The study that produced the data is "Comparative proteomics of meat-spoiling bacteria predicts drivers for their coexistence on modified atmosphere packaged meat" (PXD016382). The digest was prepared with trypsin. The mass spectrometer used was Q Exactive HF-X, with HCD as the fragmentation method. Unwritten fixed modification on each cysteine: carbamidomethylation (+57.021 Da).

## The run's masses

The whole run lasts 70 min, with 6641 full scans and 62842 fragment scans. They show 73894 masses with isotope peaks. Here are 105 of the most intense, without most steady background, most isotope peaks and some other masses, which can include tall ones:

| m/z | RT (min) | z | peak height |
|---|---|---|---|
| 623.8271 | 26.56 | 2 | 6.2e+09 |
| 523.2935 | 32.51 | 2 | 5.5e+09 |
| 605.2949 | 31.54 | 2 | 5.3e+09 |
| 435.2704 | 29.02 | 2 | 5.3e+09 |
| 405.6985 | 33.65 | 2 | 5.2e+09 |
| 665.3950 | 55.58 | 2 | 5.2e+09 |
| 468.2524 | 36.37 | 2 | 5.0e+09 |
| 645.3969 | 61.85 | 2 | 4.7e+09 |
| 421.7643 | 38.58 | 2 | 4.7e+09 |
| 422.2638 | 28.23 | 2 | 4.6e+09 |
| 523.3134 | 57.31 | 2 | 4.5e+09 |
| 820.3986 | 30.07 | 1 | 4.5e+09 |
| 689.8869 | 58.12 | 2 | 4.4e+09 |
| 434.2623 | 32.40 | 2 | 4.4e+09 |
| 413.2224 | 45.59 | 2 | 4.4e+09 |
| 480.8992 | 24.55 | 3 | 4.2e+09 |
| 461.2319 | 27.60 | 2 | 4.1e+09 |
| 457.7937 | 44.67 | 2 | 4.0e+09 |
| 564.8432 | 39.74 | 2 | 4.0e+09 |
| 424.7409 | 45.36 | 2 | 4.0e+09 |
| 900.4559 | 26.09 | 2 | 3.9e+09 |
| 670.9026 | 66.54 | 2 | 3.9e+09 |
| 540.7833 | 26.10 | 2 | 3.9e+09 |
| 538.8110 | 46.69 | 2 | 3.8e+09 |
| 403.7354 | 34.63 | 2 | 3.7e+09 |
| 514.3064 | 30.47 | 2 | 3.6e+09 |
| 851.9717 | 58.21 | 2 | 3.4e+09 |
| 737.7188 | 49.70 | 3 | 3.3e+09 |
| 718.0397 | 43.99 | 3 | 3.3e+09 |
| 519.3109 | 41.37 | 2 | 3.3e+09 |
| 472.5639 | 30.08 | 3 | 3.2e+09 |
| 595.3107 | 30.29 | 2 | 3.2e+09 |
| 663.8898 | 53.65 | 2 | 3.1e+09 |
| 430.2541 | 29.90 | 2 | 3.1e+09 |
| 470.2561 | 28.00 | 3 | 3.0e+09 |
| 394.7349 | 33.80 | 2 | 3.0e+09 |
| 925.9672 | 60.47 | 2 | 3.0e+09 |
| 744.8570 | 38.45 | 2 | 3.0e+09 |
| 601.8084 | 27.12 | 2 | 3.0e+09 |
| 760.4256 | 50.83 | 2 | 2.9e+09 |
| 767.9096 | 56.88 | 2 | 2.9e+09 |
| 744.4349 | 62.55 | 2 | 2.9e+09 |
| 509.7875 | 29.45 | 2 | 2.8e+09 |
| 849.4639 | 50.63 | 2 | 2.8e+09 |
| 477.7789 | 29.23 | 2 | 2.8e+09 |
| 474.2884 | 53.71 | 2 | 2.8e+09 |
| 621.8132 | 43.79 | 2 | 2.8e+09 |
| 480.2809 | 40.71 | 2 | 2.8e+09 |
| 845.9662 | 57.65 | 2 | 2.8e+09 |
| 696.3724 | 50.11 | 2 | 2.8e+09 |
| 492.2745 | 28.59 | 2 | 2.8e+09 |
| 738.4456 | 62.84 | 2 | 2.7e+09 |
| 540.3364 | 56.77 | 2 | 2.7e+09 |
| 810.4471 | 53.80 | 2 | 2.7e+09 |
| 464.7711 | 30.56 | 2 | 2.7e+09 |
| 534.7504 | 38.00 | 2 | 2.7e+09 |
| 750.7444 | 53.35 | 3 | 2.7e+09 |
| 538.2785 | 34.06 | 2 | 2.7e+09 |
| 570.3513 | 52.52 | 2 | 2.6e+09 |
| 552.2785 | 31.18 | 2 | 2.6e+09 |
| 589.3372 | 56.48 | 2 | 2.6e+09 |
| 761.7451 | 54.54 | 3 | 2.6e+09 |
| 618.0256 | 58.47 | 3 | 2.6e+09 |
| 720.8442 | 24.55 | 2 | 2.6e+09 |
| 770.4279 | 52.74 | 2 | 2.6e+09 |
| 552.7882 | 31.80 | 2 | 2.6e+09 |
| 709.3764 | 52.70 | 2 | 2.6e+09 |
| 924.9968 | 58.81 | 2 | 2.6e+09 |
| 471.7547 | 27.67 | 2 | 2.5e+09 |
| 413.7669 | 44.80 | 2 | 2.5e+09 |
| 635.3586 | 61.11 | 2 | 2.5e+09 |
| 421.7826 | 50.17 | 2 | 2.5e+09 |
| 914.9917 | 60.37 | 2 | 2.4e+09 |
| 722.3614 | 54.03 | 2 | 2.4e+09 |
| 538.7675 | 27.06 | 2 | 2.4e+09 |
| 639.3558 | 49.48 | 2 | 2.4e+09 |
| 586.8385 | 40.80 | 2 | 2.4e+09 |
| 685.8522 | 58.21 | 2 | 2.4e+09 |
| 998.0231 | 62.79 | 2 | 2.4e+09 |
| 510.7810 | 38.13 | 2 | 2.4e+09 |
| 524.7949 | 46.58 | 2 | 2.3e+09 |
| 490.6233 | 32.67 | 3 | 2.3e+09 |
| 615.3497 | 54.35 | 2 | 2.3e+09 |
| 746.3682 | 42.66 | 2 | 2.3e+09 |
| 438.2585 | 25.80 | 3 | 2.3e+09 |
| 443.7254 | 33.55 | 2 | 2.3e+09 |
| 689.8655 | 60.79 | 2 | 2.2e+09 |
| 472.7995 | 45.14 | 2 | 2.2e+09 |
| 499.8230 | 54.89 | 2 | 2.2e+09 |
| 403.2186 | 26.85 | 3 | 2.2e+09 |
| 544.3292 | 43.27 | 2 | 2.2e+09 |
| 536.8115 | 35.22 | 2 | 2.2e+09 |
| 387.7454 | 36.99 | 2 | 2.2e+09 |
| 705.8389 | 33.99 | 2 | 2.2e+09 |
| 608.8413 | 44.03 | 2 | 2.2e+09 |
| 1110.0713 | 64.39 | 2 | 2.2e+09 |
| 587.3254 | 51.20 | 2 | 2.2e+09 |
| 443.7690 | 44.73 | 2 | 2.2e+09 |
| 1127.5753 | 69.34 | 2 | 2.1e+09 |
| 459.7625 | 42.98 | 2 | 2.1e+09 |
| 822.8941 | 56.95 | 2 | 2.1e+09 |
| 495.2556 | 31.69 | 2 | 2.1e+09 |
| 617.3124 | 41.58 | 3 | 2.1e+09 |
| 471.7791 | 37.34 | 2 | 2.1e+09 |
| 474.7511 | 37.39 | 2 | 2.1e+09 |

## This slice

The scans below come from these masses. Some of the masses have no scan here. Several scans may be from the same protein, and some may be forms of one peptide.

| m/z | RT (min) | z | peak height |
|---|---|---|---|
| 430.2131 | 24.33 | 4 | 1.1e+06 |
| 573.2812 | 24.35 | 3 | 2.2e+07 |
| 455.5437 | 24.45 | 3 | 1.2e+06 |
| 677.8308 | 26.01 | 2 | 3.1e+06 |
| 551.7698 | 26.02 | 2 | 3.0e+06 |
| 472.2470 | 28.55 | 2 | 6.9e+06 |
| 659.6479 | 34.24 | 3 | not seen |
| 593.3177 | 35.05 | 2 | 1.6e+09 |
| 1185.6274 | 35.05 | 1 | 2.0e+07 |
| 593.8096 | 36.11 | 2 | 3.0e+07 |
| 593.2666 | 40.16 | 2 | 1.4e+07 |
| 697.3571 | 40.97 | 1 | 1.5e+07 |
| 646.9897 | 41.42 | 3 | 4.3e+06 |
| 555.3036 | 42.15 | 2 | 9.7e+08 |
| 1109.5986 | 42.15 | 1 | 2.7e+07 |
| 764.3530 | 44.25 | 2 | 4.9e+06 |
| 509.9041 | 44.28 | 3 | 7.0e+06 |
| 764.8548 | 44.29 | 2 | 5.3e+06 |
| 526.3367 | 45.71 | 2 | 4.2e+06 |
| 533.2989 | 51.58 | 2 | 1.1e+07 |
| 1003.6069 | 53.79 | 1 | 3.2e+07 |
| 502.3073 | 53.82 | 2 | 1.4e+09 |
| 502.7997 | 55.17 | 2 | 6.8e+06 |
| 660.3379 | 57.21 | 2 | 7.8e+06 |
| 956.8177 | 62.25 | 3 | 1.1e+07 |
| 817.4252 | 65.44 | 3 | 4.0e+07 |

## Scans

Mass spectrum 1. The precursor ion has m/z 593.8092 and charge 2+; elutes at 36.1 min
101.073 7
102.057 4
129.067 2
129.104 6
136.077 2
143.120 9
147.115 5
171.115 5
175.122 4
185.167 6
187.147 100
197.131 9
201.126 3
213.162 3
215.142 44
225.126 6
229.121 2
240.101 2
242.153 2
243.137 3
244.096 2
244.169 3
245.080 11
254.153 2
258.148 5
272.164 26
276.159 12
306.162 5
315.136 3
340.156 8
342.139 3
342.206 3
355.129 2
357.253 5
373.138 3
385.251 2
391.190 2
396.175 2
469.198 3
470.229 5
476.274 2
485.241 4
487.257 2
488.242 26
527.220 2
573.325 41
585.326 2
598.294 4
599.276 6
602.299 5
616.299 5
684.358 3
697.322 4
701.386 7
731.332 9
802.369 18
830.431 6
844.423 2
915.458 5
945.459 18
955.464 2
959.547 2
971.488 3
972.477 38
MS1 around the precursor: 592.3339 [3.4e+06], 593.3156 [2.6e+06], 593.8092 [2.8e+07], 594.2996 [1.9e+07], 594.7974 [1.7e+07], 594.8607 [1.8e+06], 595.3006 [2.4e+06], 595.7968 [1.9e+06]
Assigned peaks: 147.115 is y1+, 276.159 is y2+, 391.190 is y3+, 488.242 is y4+, 616.299 is y5+, 731.332 is y6+, 802.369 is y7+, 915.458 is y8+, 972.477 is y9+, 215.142 is b2+, 272.164 is b3+, 385.251 is b4+, 129.104 is y1-H2O+, 258.148 is y2-H2O+, 470.229 is y4-H2O+, 598.294 is y5-H2O+, 599.276 is y5-NH3+, 197.131 is b2-H2O+, 254.153 is b3-H2O+, 187.147 is a2+, 244.169 is a3+, 357.253 is a4+, 143.120 is internal-LG-CO, 171.115 is internal-LG, 242.153 is internal-GLA, 244.096 is internal-DQ, 245.080 is internal-N(deam)E, 315.136 is internal-ADQ, 101.073 is immonium Q, 102.057 is immonium E
Proposed sequence: TLGLADQPN(deam)EK
Confidence in the match: 0.99

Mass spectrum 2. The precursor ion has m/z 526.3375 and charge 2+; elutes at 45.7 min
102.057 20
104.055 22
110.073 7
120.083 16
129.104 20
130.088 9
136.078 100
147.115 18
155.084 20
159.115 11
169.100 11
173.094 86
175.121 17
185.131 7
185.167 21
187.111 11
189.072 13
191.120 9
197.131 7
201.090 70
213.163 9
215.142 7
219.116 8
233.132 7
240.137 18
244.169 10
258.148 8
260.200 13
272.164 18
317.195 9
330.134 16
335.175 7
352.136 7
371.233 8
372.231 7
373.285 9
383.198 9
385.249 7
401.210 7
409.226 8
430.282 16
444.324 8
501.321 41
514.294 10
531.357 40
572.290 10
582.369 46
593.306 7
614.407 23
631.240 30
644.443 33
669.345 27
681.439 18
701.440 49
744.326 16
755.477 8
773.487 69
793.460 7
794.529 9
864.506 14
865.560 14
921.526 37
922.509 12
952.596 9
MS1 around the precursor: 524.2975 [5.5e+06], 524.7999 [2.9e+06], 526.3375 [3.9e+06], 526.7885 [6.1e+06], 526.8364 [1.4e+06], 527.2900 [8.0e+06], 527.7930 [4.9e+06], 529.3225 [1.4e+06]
Assigned peaks: 147.115 is y1+, 244.169 is y2+, 372.231 is y4+, 582.369 is y6+, 681.439 is y7+, 794.529 is y8+, 865.560 is y9+, 952.596 is y10+, 187.111 is b2+, 258.148 is b3+, 371.233 is b4+, 129.104 is y1-H2O+, 130.088 is y1-NH3+, 169.100 is b2-H2O+, 240.137 is b3-H2O+, 159.115 is a2+
Proposed sequence: VSALVPIAGPK
Confidence in the match: 0.99
Apparently also in the isolation window: MGYSLAIAAR/2 at m/z 526.79, with 175.121 is y1+, 189.072 is b2+, 317.195 is y3+, 352.136 is b3+, 430.282 is y4+, 501.321 is y5+, 614.407 is y6+, 701.440 is y7+, 864.506 is y8+, 921.526 is y9+

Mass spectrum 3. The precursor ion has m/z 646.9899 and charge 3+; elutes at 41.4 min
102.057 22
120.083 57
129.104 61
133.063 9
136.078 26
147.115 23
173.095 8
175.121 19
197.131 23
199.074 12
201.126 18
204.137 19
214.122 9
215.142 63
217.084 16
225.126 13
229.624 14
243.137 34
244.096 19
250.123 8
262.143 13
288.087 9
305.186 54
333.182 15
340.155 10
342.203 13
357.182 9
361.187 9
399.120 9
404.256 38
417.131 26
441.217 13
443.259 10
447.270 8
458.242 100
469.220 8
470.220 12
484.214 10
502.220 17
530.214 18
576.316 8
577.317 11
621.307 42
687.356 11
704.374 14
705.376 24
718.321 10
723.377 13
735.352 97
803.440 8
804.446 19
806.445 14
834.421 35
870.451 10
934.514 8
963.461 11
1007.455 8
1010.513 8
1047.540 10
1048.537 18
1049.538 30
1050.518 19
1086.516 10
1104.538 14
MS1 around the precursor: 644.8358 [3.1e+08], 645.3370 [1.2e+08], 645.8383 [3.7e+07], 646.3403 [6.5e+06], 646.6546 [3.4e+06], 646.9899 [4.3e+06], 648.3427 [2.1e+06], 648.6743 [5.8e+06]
Assigned peaks: 175.121 is y1+, 361.187 is y3+, 458.242 is y4+, 229.624 is y4++, 621.307 is y5+, 735.352 is y6+, 834.421 is y7+, 963.461 is y8+, 243.137 is b2+, 1104.538 is b10+, 441.217 is y4-NH3+, 718.321 is y6-NH3+, 225.126 is b2-H2O+, 723.377 is b7-H2O+, 870.451 is b8-H2O+, 1086.516 is b10-H2O+, 102.057 is a1+, 215.142 is a2+, 199.074 is internal-SE-H2O, 214.122 is internal-VN, 217.084 is internal-SE, 120.083 is immonium F, 136.078 is immonium Y
Proposed sequence: EIKPSEGFSEVNYPGER via the M+1 peak
Confidence in the match: 0.99

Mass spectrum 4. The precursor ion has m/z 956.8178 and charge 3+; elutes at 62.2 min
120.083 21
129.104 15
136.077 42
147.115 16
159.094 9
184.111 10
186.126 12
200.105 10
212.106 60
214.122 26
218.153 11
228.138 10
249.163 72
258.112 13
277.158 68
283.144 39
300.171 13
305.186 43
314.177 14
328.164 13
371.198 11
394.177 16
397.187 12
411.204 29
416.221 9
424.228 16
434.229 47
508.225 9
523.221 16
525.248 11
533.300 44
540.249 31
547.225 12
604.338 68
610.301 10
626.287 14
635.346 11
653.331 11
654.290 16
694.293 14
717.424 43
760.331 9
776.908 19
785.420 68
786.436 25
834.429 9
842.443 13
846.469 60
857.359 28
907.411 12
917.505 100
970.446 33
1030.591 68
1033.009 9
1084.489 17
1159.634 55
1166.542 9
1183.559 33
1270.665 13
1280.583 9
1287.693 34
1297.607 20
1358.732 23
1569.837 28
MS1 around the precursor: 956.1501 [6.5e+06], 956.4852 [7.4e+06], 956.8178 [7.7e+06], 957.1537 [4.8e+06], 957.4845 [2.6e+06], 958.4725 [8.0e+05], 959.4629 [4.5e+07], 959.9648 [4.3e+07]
Assigned peaks: no assignments
Proposed sequence: none found

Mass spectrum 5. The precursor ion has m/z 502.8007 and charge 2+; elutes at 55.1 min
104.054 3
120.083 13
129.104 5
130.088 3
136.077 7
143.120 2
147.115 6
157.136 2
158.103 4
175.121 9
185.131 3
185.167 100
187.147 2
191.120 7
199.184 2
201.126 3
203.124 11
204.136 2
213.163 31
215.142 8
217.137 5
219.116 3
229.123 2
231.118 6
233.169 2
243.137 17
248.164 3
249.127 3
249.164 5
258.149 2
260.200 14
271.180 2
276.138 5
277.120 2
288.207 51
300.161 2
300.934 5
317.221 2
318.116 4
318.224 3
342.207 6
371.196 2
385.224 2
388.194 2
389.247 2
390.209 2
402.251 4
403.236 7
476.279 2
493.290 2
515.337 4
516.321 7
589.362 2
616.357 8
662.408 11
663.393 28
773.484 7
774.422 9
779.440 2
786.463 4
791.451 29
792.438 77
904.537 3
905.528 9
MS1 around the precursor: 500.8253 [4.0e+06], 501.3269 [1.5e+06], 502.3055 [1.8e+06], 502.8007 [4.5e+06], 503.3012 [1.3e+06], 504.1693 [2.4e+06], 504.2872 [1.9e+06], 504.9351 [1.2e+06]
Assigned peaks: 175.121 is y1+, 288.207 is y2+, 403.236 is y3+, 516.321 is y4+, 663.393 is y5+, 792.438 is y6+, 905.528 is y7+, 213.163 is b2+, 342.207 is b3+, 271.180 is y2-NH3+, 385.224 is y3-H2O+, 774.422 is y6-H2O+, 185.167 is a2+, 201.126 is internal-IN(deam)-CO, 215.142 is internal-IE-CO, 229.123 is internal-IN(deam), 243.137 is internal-IE, 249.127 is internal-EF-CO, 277.120 is internal-EF, 390.209 is internal-IEF, 120.083 is immonium F
Proposed sequence: VIEFIN(deam)LR
Confidence in the match: 0.98

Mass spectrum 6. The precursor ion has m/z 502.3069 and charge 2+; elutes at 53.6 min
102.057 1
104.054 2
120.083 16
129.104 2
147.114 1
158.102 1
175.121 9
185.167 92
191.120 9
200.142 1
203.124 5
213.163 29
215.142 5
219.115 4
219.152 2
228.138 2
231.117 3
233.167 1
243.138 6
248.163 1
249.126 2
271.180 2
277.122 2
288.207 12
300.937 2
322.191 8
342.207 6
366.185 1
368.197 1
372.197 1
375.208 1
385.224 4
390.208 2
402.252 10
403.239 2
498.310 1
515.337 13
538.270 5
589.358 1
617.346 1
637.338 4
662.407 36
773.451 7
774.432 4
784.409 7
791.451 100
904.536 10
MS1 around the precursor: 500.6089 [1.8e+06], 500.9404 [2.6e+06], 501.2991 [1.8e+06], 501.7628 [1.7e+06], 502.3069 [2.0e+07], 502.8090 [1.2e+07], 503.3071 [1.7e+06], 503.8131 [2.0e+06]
Compared with scan 5, this peptide measures about 0.99 Da lighter. The peaks in common include that scan's b2+, b3+, y1+ and y2+. Shifted by that mass: that scan's y3+ to 402.252, y4+ to 515.337, y5+ to 662.407, y6+ to 791.451, y7+ to 904.536.
Assigned peaks: 175.121 is y1+, 288.207 is y2+, 402.252 is y3+, 515.337 is y4+, 662.407 is y5+, 791.451 is y6+, 904.536 is y7+, 213.163 is b2+, 342.207 is b3+, 271.180 is y2-NH3+, 385.224 is y3-NH3+, 498.310 is y4-NH3+, 774.432 is y6-NH3+, 185.167 is a2+, 200.142 is internal-IN-CO, 215.142 is internal-IE-CO, 228.138 is internal-IN, 243.138 is internal-IE, 249.126 is internal-EF-CO, 277.122 is internal-EF, 372.197 is internal-IEF-H2O, 375.208 is internal-FIN, 390.208 is internal-IEF, 102.057 is immonium E, 120.083 is immonium F
Proposed sequence: VIEFINLR
Confidence in the match: 0.98

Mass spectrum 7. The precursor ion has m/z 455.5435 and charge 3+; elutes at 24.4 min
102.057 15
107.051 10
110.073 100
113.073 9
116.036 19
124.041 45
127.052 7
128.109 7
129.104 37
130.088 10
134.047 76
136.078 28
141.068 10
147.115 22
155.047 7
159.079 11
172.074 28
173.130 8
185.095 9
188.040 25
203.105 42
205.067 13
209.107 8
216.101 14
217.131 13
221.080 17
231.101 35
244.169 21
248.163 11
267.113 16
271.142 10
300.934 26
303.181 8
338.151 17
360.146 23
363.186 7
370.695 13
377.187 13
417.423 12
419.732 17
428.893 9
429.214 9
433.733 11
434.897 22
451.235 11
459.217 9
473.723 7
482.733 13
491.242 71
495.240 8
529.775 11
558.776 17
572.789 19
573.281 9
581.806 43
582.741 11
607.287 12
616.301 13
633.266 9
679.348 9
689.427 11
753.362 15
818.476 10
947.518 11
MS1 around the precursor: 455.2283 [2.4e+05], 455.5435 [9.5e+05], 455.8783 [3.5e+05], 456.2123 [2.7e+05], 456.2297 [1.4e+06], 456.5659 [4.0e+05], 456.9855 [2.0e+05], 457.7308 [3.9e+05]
Assigned peaks: 134.047 is y1+, 221.080 is y2+, 172.074 is b2+, 271.142 is b3+, 616.301 is b6+, 753.362 is b7+, 377.187 is b7++, 433.733 is b8++, 491.242 is b9++, 116.036 is y1-H2O+, 155.047 is b2-NH3+, 482.733 is b9-NH3++, 607.287 is b11-H2O++, 110.073 is immonium H, 136.078 is immonium Y
Proposed sequence: GNVAHHHIDYSD
Confidence in the match: 0.99

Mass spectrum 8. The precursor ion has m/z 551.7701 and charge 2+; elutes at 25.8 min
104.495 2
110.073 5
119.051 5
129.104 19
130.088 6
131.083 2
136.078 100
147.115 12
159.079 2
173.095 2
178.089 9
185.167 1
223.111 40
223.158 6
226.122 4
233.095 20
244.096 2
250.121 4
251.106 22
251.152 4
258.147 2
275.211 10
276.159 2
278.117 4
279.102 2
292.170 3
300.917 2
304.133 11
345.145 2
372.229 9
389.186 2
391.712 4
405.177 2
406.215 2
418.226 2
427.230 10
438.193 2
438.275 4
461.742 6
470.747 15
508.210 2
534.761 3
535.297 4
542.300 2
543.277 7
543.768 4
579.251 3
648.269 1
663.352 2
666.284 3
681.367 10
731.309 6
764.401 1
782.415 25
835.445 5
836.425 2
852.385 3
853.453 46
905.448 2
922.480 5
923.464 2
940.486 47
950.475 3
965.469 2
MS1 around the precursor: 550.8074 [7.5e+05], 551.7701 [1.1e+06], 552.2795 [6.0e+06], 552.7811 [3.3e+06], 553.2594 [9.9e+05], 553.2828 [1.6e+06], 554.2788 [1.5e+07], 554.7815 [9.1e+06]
Assigned peaks: 147.115 is y1+, 372.229 is y3+, 852.385 is y7+, 965.469 is y8+, 251.152 is b2+, 731.309 is b6+, 129.104 is y1-H2O+, 130.088 is y1-NH3+, 258.147 is y2-NH3+, 223.158 is a2+, 110.073 is immonium H, 136.078 is immonium Y
Proposed sequence: HIDYSDPQK
Confidence in the match: 0.35

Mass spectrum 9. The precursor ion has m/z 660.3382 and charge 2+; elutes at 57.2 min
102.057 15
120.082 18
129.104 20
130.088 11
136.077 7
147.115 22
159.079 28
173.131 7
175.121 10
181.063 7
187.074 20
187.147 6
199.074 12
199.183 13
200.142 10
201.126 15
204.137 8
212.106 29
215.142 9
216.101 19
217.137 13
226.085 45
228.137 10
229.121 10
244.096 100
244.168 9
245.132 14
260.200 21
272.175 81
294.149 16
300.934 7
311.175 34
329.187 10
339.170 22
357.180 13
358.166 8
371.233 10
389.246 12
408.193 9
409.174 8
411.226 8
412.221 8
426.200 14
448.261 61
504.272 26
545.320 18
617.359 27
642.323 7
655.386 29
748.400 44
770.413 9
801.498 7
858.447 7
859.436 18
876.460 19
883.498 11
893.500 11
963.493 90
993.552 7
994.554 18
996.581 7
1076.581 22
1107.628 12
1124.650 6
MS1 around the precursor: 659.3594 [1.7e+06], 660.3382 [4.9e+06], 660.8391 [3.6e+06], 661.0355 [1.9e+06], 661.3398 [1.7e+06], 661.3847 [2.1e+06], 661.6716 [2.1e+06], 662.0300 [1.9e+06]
Assigned peaks: 147.115 is y1+, 260.200 is y2+, 389.246 is y3+, 504.272 is y4+, 617.359 is y5+, 748.400 is y6+, 876.460 is y7+, 963.493 is y8+, 1076.581 is y9+, 244.096 is b2+, 357.180 is b3+, 129.104 is y1-H2O+, 130.088 is y1-NH3+, 371.233 is y3-H2O+, 858.447 is y7-H2O+, 859.436 is y7-NH3+, 226.085 is b2-H2O+, 339.170 is b3-H2O+, 426.200 is b4-H2O+, 102.057 is a1+, 216.101 is a2+, 329.187 is a3+, 173.131 is internal-IS-CO, 200.142 is internal-NI-CO, 201.126 is internal-IS, 228.137 is internal-NI, 229.121 is internal-LD, 358.166 is internal-LDE
Proposed sequence: ENISQMLDELK
Confidence in the match: 0.99

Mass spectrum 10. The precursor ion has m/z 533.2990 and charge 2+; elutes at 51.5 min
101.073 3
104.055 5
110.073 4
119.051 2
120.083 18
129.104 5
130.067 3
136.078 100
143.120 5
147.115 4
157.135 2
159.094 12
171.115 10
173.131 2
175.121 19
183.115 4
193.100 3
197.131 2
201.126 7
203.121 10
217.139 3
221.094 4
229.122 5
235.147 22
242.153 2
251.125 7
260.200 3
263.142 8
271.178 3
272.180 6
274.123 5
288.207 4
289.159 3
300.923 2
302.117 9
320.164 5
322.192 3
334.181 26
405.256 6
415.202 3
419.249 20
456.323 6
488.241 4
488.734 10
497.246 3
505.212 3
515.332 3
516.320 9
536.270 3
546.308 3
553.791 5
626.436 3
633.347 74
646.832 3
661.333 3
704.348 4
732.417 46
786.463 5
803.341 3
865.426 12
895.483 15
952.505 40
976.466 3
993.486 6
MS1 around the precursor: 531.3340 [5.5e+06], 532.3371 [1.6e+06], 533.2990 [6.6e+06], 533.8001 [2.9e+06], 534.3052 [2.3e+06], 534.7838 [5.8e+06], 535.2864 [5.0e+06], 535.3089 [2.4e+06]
Assigned peaks: 175.121 is y1+, 288.207 is y2+, 419.249 is y3+, 633.347 is y5+, 732.417 is y6+, 895.483 is y7+, 952.505 is y8+, 171.115 is b2+, 334.181 is b3+, 271.178 is y2-NH3+, 143.120 is a2+, 193.100 is internal-GY-CO, 221.094 is internal-GY, 235.147 is internal-YV-CO, 263.142 is internal-YV, 320.164 is internal-GYV, 104.055 is immonium M, 136.078 is immonium Y
Proposed sequence: LGYVVDMIR
Confidence in the match: 0.99

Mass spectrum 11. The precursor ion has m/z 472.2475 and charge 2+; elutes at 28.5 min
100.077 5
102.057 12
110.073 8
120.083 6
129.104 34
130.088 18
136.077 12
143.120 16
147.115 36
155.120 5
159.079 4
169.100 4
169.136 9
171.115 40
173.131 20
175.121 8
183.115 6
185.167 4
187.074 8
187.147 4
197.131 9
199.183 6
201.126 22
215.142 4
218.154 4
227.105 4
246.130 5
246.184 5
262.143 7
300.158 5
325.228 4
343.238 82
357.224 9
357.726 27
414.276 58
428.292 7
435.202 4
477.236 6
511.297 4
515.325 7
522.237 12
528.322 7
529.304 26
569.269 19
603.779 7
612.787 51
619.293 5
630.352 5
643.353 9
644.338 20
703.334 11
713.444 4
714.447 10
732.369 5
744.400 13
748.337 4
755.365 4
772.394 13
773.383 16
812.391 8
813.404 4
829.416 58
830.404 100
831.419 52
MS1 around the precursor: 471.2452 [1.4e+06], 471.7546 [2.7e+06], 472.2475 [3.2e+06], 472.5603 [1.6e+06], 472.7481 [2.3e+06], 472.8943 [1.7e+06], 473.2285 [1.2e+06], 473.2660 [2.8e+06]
Assigned peaks: 147.115 is y1+, 246.184 is y2+, 343.238 is y3+, 414.276 is y4+, 529.304 is y5+, 644.338 is y6+, 773.383 is y7+, 830.404 is y8+, 171.115 is b2+, 300.158 is b3+, 129.104 is y1-H2O+, 130.088 is y1-NH3+, 325.228 is y3-H2O+, 755.365 is y7-H2O+, 812.391 is y8-H2O+, 143.120 is a2+, 159.079 is internal-GE-CO, 169.100 is internal-AP, 169.136 is internal-PV-CO, 187.074 is internal-GE, 197.131 is internal-PV, 102.057 is immonium E
Proposed sequence: IGEDN(deam)APVK
Confidence in the match: 0.98

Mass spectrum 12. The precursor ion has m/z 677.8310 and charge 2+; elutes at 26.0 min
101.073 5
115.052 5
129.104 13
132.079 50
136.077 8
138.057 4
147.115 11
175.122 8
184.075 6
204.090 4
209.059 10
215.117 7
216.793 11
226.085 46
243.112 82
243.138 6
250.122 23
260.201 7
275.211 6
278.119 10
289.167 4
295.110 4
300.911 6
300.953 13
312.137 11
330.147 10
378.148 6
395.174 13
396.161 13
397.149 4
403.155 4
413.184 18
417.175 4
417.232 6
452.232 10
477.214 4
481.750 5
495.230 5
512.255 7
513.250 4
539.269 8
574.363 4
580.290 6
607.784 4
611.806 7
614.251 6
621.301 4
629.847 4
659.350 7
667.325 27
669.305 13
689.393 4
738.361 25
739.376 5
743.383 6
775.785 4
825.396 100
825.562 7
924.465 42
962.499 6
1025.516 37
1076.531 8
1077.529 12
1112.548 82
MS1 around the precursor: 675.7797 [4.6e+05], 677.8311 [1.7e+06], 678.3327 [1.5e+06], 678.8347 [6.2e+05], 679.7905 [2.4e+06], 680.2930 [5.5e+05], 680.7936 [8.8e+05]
Assigned peaks: 175.122 is y1+, 289.167 is y2+, 452.232 is y3+, 580.290 is y4+, 667.325 is y5+, 738.361 is y6+, 825.396 is y7+, 924.465 is y8+, 1025.516 is y9+, 1112.548 is y10+, 243.112 is b2+, 330.147 is b3+, 611.806 is y11-H2O++, 226.085 is b2-NH3+, 312.137 is b3-H2O+, 413.184 is b4-H2O+, 512.255 is b5-H2O+, 215.117 is a2+, 250.122 is internal-YN-CO, 278.119 is internal-YN, 101.073 is immonium Q, 136.077 is immonium Y
Proposed sequence: NQSTVSASQYNR
Confidence in the match: 0.99

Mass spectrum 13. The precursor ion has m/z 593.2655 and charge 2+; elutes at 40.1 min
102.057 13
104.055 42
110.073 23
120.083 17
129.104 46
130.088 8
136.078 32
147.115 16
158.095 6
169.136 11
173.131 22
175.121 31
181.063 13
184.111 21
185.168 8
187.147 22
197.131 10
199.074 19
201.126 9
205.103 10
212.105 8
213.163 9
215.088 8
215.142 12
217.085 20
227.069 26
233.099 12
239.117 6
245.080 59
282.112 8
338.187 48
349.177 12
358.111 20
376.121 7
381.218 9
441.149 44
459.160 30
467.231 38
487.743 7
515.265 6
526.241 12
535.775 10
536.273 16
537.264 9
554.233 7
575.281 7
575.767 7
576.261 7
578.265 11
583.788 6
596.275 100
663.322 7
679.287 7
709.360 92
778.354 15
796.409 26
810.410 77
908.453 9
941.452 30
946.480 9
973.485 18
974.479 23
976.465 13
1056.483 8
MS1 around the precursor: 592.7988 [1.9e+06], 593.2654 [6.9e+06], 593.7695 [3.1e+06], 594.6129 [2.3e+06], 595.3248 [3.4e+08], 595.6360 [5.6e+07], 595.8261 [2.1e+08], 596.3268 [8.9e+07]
Assigned peaks: 175.121 is y1+, 338.187 is y2+, 467.231 is y3+, 596.275 is y4+, 709.360 is y5+, 810.410 is y6+, 941.452 is y7+, 1056.483 is y8+, 245.080 is b2+, 376.121 is b3+, 158.095 is y1-NH3+, 578.265 is y4-H2O+, 227.069 is b2-H2O+, 358.111 is b3-H2O+, 459.160 is b4-H2O+, 102.057 is a1+, 217.085 is a2+, 187.147 is internal-TL-CO, 197.131 is internal-TL-H2O, 205.103 is internal-MT-CO, 215.088 is internal-MT-H2O, 215.142 is internal-TL, 233.099 is internal-MT, 104.055 is immonium M, 136.078 is immonium Y
Proposed sequence: EDMTLEEYR
Confidence in the match: 0.99

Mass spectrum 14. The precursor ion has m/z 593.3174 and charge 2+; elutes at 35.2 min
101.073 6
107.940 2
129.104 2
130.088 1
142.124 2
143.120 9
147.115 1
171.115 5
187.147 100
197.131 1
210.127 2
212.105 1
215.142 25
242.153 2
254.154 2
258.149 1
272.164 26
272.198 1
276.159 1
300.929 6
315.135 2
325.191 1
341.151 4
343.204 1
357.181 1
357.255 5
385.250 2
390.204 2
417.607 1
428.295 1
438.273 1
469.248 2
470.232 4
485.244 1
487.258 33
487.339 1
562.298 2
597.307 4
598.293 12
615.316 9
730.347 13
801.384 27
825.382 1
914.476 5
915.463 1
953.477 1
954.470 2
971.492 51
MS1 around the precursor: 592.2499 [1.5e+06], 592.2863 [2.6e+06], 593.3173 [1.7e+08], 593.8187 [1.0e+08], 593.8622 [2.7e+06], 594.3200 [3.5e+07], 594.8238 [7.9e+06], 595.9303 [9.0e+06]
Compared with scan 1, the neutral mass is about 0.98 Da lighter. Recurring here: that scan's b2+, b3+, b4+, y1+ and y2+. Shifted by that mass: scan 1's y3+ to 390.204, y4+ to 487.258, y5+ to 615.316, y6+ to 730.347, y7+ to 801.384.
Assigned peaks: 147.115 is y1+, 276.159 is y2+, 390.204 is y3+, 487.258 is y4+, 615.316 is y5+, 730.347 is y6+, 801.384 is y7+, 914.476 is y8+, 971.492 is y9+, 215.142 is b2+, 272.164 is b3+, 385.250 is b4+, 129.104 is y1-H2O+, 130.088 is y1-NH3+, 258.149 is y2-H2O+, 469.248 is y4-H2O+, 470.232 is y4-NH3+, 597.307 is y5-H2O+, 598.293 is y5-NH3+, 953.477 is y9-H2O+, 954.470 is y9-NH3+, 197.131 is b2-H2O+, 254.154 is b3-H2O+, 438.273 is b5-H2O+, 187.147 is a2+, 357.255 is a4+, 143.120 is internal-LG-CO, 171.115 is internal-LG, 212.105 is internal-PN, 242.153 is internal-GLA, 315.135 is internal-ADQ, 341.151 is internal-DQP, 357.181 is internal-GLAD, 101.073 is immonium Q
Proposed sequence: TLGLADQPNEK
Confidence in the match: 0.99

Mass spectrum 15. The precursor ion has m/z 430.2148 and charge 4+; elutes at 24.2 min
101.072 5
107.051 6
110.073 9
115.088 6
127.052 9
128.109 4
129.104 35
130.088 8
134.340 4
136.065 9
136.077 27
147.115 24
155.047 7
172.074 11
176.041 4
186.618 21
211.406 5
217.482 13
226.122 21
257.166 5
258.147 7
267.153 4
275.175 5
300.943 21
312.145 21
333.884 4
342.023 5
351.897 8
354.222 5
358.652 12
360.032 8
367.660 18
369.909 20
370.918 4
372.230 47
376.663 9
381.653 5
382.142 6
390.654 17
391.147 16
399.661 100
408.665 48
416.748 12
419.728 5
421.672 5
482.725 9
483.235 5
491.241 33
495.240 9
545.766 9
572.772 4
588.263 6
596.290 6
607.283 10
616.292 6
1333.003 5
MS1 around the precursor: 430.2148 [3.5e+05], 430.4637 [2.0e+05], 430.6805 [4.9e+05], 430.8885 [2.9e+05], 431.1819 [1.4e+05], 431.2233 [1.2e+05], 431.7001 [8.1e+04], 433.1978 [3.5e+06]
Against scan 7, the neutral mass is about 353.22 Da heavier. The peaks in common include that scan's b2+, b6+ and b9++.
Assigned peaks: 147.115 is y1+, 275.175 is y2+, 372.230 is y3+, 186.618 is y3++, 483.235 is y8++, 172.074 is b2+, 616.292 is b6+, 491.241 is b9++, 572.772 is b10++, 129.104 is y1-H2O+, 130.088 is y1-NH3+, 257.166 is y2-H2O+, 258.147 is y2-NH3+, 155.047 is b2-NH3+, 482.725 is b9-NH3++, 607.283 is b11-H2O++, 101.072 is immonium Q, 110.073 is immonium H, 136.077 is immonium Y
Proposed sequence: GNVAHHHIDYSDPQK
Confidence in the match: 0.90

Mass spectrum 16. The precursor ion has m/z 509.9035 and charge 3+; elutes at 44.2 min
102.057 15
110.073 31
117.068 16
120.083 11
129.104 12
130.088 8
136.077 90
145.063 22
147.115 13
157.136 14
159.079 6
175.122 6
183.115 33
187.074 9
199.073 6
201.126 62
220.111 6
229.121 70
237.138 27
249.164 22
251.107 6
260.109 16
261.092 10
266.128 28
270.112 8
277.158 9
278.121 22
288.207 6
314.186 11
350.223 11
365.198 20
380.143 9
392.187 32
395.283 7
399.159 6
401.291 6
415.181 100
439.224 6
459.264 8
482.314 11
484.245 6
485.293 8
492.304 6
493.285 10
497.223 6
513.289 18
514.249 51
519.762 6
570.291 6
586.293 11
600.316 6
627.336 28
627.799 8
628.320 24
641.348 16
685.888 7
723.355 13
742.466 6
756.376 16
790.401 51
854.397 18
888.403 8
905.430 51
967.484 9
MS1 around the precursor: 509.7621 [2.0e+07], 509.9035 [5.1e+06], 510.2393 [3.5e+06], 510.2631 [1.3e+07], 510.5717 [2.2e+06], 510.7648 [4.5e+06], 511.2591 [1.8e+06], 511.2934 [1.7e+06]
Assigned peaks: 147.115 is y1+, 439.224 is y3+, 586.293 is y4+, 723.355 is y5+, 854.397 is y6+, 967.484 is y7+, 484.245 is y7++, 519.762 is y8++, 570.291 is y9++, 627.799 is y10++, 145.063 is b2+, 129.104 is y1-H2O+, 130.088 is y1-NH3+, 117.068 is a2+, 102.057 is immonium E, 110.073 is immonium H, 120.083 is immonium F, 136.077 is immonium Y
Proposed sequence: SGEDTAIMHFYEK
Confidence in the match: 0.99

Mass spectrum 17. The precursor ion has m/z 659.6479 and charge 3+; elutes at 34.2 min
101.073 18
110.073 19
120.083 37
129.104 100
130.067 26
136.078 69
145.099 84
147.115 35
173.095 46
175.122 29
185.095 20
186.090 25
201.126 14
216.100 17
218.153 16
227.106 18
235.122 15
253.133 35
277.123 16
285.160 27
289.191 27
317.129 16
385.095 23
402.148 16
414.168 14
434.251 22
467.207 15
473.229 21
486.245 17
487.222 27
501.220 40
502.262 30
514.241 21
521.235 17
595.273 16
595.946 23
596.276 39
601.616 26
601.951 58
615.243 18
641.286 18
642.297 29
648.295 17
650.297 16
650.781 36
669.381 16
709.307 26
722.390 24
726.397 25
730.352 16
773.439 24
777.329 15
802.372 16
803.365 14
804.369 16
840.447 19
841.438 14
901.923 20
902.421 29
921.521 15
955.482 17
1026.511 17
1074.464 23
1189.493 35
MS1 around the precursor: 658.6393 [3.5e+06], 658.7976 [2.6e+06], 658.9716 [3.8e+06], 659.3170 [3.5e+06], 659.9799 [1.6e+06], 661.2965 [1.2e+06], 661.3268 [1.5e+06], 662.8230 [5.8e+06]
Assigned peaks: 147.115 is y1+, 218.153 is y2+, 289.191 is y3+, 145.099 is y3++, 669.381 is y7+, 726.397 is y8+, 840.447 is y9+, 955.482 is y10+, 1026.511 is y11+, 901.923 is y18++, 601.616 is y18+++, 173.095 is b2+, 129.104 is y1-H2O+, 201.126 is y2-NH3+, 802.372 is b8-H2O+, 402.148 is internal-PSCG, 501.220 is internal-PSCGV, 648.295 is internal-PSCGVF, 110.073 is immonium H, 120.083 is immonium F, 601.951 is y18+++ iso1, 902.421 is y18++ iso1
Proposed sequence: TAPSCGVFEADNGSGHVAAK via the M+2 peak
Confidence in the match: 0.90

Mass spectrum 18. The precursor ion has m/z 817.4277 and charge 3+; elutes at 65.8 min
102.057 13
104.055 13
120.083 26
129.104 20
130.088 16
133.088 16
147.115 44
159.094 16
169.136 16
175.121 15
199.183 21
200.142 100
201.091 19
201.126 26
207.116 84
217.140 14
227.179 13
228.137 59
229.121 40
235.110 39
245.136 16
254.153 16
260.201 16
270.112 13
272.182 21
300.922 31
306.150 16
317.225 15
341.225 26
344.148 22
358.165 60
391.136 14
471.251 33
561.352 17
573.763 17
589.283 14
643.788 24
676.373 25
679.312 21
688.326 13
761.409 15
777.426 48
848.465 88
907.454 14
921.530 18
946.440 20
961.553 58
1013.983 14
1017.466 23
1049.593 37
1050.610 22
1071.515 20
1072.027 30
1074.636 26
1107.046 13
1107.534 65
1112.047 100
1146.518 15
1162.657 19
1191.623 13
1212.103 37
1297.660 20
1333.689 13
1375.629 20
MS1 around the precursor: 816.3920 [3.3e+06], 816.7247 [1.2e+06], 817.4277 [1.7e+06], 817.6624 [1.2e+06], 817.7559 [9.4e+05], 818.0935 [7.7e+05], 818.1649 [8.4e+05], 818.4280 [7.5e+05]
Assigned peaks: no assignments
Proposed sequence: unknown

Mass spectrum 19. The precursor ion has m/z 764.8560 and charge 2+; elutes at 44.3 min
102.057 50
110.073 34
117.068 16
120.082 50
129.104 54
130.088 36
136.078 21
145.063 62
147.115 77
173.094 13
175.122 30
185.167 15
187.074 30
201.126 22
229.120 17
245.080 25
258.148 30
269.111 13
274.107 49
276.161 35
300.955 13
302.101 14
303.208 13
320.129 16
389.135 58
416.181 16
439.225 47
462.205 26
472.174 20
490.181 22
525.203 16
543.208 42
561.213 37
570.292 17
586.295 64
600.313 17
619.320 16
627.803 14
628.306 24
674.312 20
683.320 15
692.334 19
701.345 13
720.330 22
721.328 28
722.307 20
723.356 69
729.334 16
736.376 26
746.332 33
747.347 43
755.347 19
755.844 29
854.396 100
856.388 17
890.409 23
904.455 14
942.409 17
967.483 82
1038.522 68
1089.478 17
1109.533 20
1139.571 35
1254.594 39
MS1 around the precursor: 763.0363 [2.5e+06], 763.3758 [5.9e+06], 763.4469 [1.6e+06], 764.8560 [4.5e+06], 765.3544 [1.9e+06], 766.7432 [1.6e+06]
Assigned peaks: 147.115 is y1+, 276.161 is y2+, 439.225 is y3+, 586.295 is y4+, 723.356 is y5+, 854.396 is y6+, 967.483 is y7+, 1038.522 is y8+, 1139.571 is y9+, 570.292 is y9++, 1254.594 is y10+, 627.803 is y10++, 145.063 is b2+, 274.107 is b3+, 389.135 is b4+, 490.181 is b5+, 674.312 is b7+, 942.409 is b9+, 1089.478 is b10+, 129.104 is y1-H2O+, 130.088 is y1-NH3+, 258.148 is y2-H2O+, 683.320 is y11-H2O++, 472.174 is b5-H2O+, 543.208 is b6-H2O+, 117.068 is a2+, 755.347 is p-H2O++, 755.844 is p-NH3++, 173.094 is internal-TA, 187.074 is internal-GE, 245.080 is internal-ED, 269.111 is internal-MH, 302.101 is internal-GED, 416.181 is internal-MHF, 102.057 is immonium E, 110.073 is immonium H, 120.082 is immonium F, 136.078 is immonium Y, 628.306 is y10++ iso1
Proposed sequence: SGEDTAIMHFYEK via the M+1 peak
Confidence in the match: 0.99

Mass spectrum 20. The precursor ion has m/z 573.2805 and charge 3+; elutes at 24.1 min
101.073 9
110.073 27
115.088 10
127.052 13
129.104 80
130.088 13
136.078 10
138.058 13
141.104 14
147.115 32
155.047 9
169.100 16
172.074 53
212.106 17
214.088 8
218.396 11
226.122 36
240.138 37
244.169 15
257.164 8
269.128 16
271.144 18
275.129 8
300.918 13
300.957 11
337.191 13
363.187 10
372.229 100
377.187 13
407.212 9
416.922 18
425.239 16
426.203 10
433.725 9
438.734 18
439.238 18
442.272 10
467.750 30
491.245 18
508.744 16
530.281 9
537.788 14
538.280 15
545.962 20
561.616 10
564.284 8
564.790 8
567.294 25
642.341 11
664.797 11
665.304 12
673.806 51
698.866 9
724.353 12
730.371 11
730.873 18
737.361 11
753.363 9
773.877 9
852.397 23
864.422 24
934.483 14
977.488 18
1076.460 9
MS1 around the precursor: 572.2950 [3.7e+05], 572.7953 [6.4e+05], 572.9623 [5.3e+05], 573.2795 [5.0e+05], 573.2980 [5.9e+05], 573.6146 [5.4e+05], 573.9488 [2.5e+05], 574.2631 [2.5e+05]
The same neutral mass as scan 15, in a different charge state and at about the same time. Recurring here: that scan's b2+, b9++, y1+ and y3+.
Assigned peaks: 147.115 is y1+, 372.229 is y3+, 737.361 is y6+, 852.397 is y7+, 724.353 is y12++, 773.877 is y13++, 172.074 is b2+, 271.144 is b3+, 753.363 is b7+, 377.187 is b7++, 433.725 is b8++, 491.245 is b9++, 673.806 is b12++, 129.104 is y1-H2O+, 130.088 is y1-NH3+, 257.164 is y2-H2O+, 155.047 is b2-NH3+, 664.797 is b12-H2O++, 665.304 is b12-NH3++, 101.073 is immonium Q, 110.073 is immonium H, 136.078 is immonium Y
Proposed sequence: GNVAHHHIDYSDPQK
Confidence in the match: 0.99

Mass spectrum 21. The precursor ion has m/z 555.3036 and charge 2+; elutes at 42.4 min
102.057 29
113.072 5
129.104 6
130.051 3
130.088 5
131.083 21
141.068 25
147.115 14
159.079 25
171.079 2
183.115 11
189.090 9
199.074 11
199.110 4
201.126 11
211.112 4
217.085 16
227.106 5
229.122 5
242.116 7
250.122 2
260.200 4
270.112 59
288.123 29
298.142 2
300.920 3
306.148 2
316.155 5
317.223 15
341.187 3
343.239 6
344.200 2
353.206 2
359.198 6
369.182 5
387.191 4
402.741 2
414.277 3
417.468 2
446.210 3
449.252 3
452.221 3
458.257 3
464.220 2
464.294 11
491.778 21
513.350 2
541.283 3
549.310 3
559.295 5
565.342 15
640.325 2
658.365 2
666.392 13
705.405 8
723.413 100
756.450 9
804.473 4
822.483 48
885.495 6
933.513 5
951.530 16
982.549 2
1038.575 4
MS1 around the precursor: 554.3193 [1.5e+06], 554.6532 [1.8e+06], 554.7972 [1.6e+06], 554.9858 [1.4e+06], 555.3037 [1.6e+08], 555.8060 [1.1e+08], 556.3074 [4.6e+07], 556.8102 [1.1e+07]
Assigned peaks: 147.115 is y1+, 260.200 is y2+, 317.223 is y3+, 464.294 is y4+, 565.342 is y5+, 666.392 is y6+, 723.413 is y7+, 822.483 is y8+, 951.530 is y9+, 159.079 is b2+, 288.123 is b3+, 387.191 is b4+, 129.104 is y1-H2O+, 130.088 is y1-NH3+, 705.405 is y7-H2O+, 353.206 is y7-H2O++, 804.473 is y8-H2O+, 402.741 is y8-H2O++, 933.513 is y9-H2O+, 141.068 is b2-H2O+, 270.112 is b3-H2O+, 369.182 is b4-H2O+, 131.083 is a2+, 359.198 is a4+, 189.090 is internal-SE-CO, 199.074 is internal-SE-H2O, 201.126 is internal-EV-CO, 211.112 is internal-EV-H2O, 217.085 is internal-SE, 229.122 is internal-EV, 298.142 is internal-SEV-H2O, 306.148 is internal-TFG, 316.155 is internal-SEV, 102.057 is immonium E
Proposed sequence: ASEVGTTFGIK
Confidence in the match: 0.99
Apparently also in the isolation window: GAPEGWVAPVK/2 at m/z 555.81, with 343.239 is y3+, 414.277 is y4+, 513.350 is y5+, 756.450 is y7+, 885.495 is y8+, 982.549 is y9+

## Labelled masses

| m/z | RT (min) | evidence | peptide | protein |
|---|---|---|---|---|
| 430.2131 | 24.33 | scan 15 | GNVAHHHIDYSDPQK | DsbA family protein (A0AAW9JT19) |
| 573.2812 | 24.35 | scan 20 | GNVAHHHIDYSDPQK | DsbA family protein (A0AAW9JT19) |
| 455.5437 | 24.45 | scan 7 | GNVAHHHIDYSD | DsbA family protein (A0AAW9JT19) |
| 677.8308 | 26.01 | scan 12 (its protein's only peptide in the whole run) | NQSTVSASQYNR | HI_0552 family protein (A0AAW9JXC3) (rests on one peptide) |
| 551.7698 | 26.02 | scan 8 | HIDYSDPQK (only a guess) | DsbA family protein (A0AAW9JT19), if the peptide is right |
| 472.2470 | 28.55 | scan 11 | IGEDN(deam)APVK | DsbA family protein (A0AAW9JT19) |
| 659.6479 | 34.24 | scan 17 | TAPSCGVFEADNGSGHVAAK via the M+2 peak | allD |
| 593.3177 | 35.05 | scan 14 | TLGLADQPNEK | DsbA family protein (A0AAW9JT19) |
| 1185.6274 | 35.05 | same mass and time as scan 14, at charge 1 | TLGLADQPNEK | DsbA family protein (A0AAW9JT19) |
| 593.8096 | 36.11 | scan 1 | TLGLADQPN(deam)EK | DsbA family protein (A0AAW9JT19) |
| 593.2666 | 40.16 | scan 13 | EDMTLEEYR | HD domain-containing protein (A0AAW9K828) |
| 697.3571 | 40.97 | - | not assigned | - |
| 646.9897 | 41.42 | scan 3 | EIKPSEGFSEVNYPGER via the M+1 peak | allD |
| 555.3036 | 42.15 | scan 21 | ASEVGTTFGIK | DsbA family protein (A0AAW9JT19) |
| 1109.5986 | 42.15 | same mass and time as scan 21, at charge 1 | ASEVGTTFGIK | DsbA family protein (A0AAW9JT19) |
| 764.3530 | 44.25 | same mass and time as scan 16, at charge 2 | SGEDTAIMHFYEK | HD domain-containing protein (A0AAW9K828) |
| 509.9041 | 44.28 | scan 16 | SGEDTAIMHFYEK | HD domain-containing protein (A0AAW9K828) |
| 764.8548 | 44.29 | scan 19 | SGEDTAIMHFYEK via the M+1 peak | HD domain-containing protein (A0AAW9K828) |
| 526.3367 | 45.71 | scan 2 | VSALVPIAGPK | allD |
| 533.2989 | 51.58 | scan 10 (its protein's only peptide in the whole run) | LGYVVDMIR | lspA (rests on one peptide) |
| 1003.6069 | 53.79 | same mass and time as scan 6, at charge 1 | VIEFINLR | DsbA family protein (A0AAW9JT19) |
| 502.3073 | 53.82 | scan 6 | VIEFINLR | DsbA family protein (A0AAW9JT19) |
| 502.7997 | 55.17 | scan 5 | VIEFIN(deam)LR | DsbA family protein (A0AAW9JT19) |
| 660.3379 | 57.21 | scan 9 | ENISQMLDELK | allD |
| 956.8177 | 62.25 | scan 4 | not assigned | - |
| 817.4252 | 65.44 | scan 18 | not assigned | - |

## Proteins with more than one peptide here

- Scans 1, 5, 6, 7, 11, 14, 15, 20 and 21: 6 peptides of DsbA family protein (RAK27_08750, A0AAW9JT19). These scans cover residues 8-35, 76-90 and 120-130 of its 176 residues. Scan 8 may belong here too.
- Scans 2, 3, 9 and 17: 4 peptides of Ureidoglycolate dehydrogenase (allD, A0AAW9K0Q7). These scans cover residues 72-91, 214-224 and 281-308 of its 349 residues.
- Scans 13, 16 and 19: 2 peptides of HD domain-containing protein (RAK27_16975, A0AAW9K828). These scans cover residues 162-183 of its 222 residues.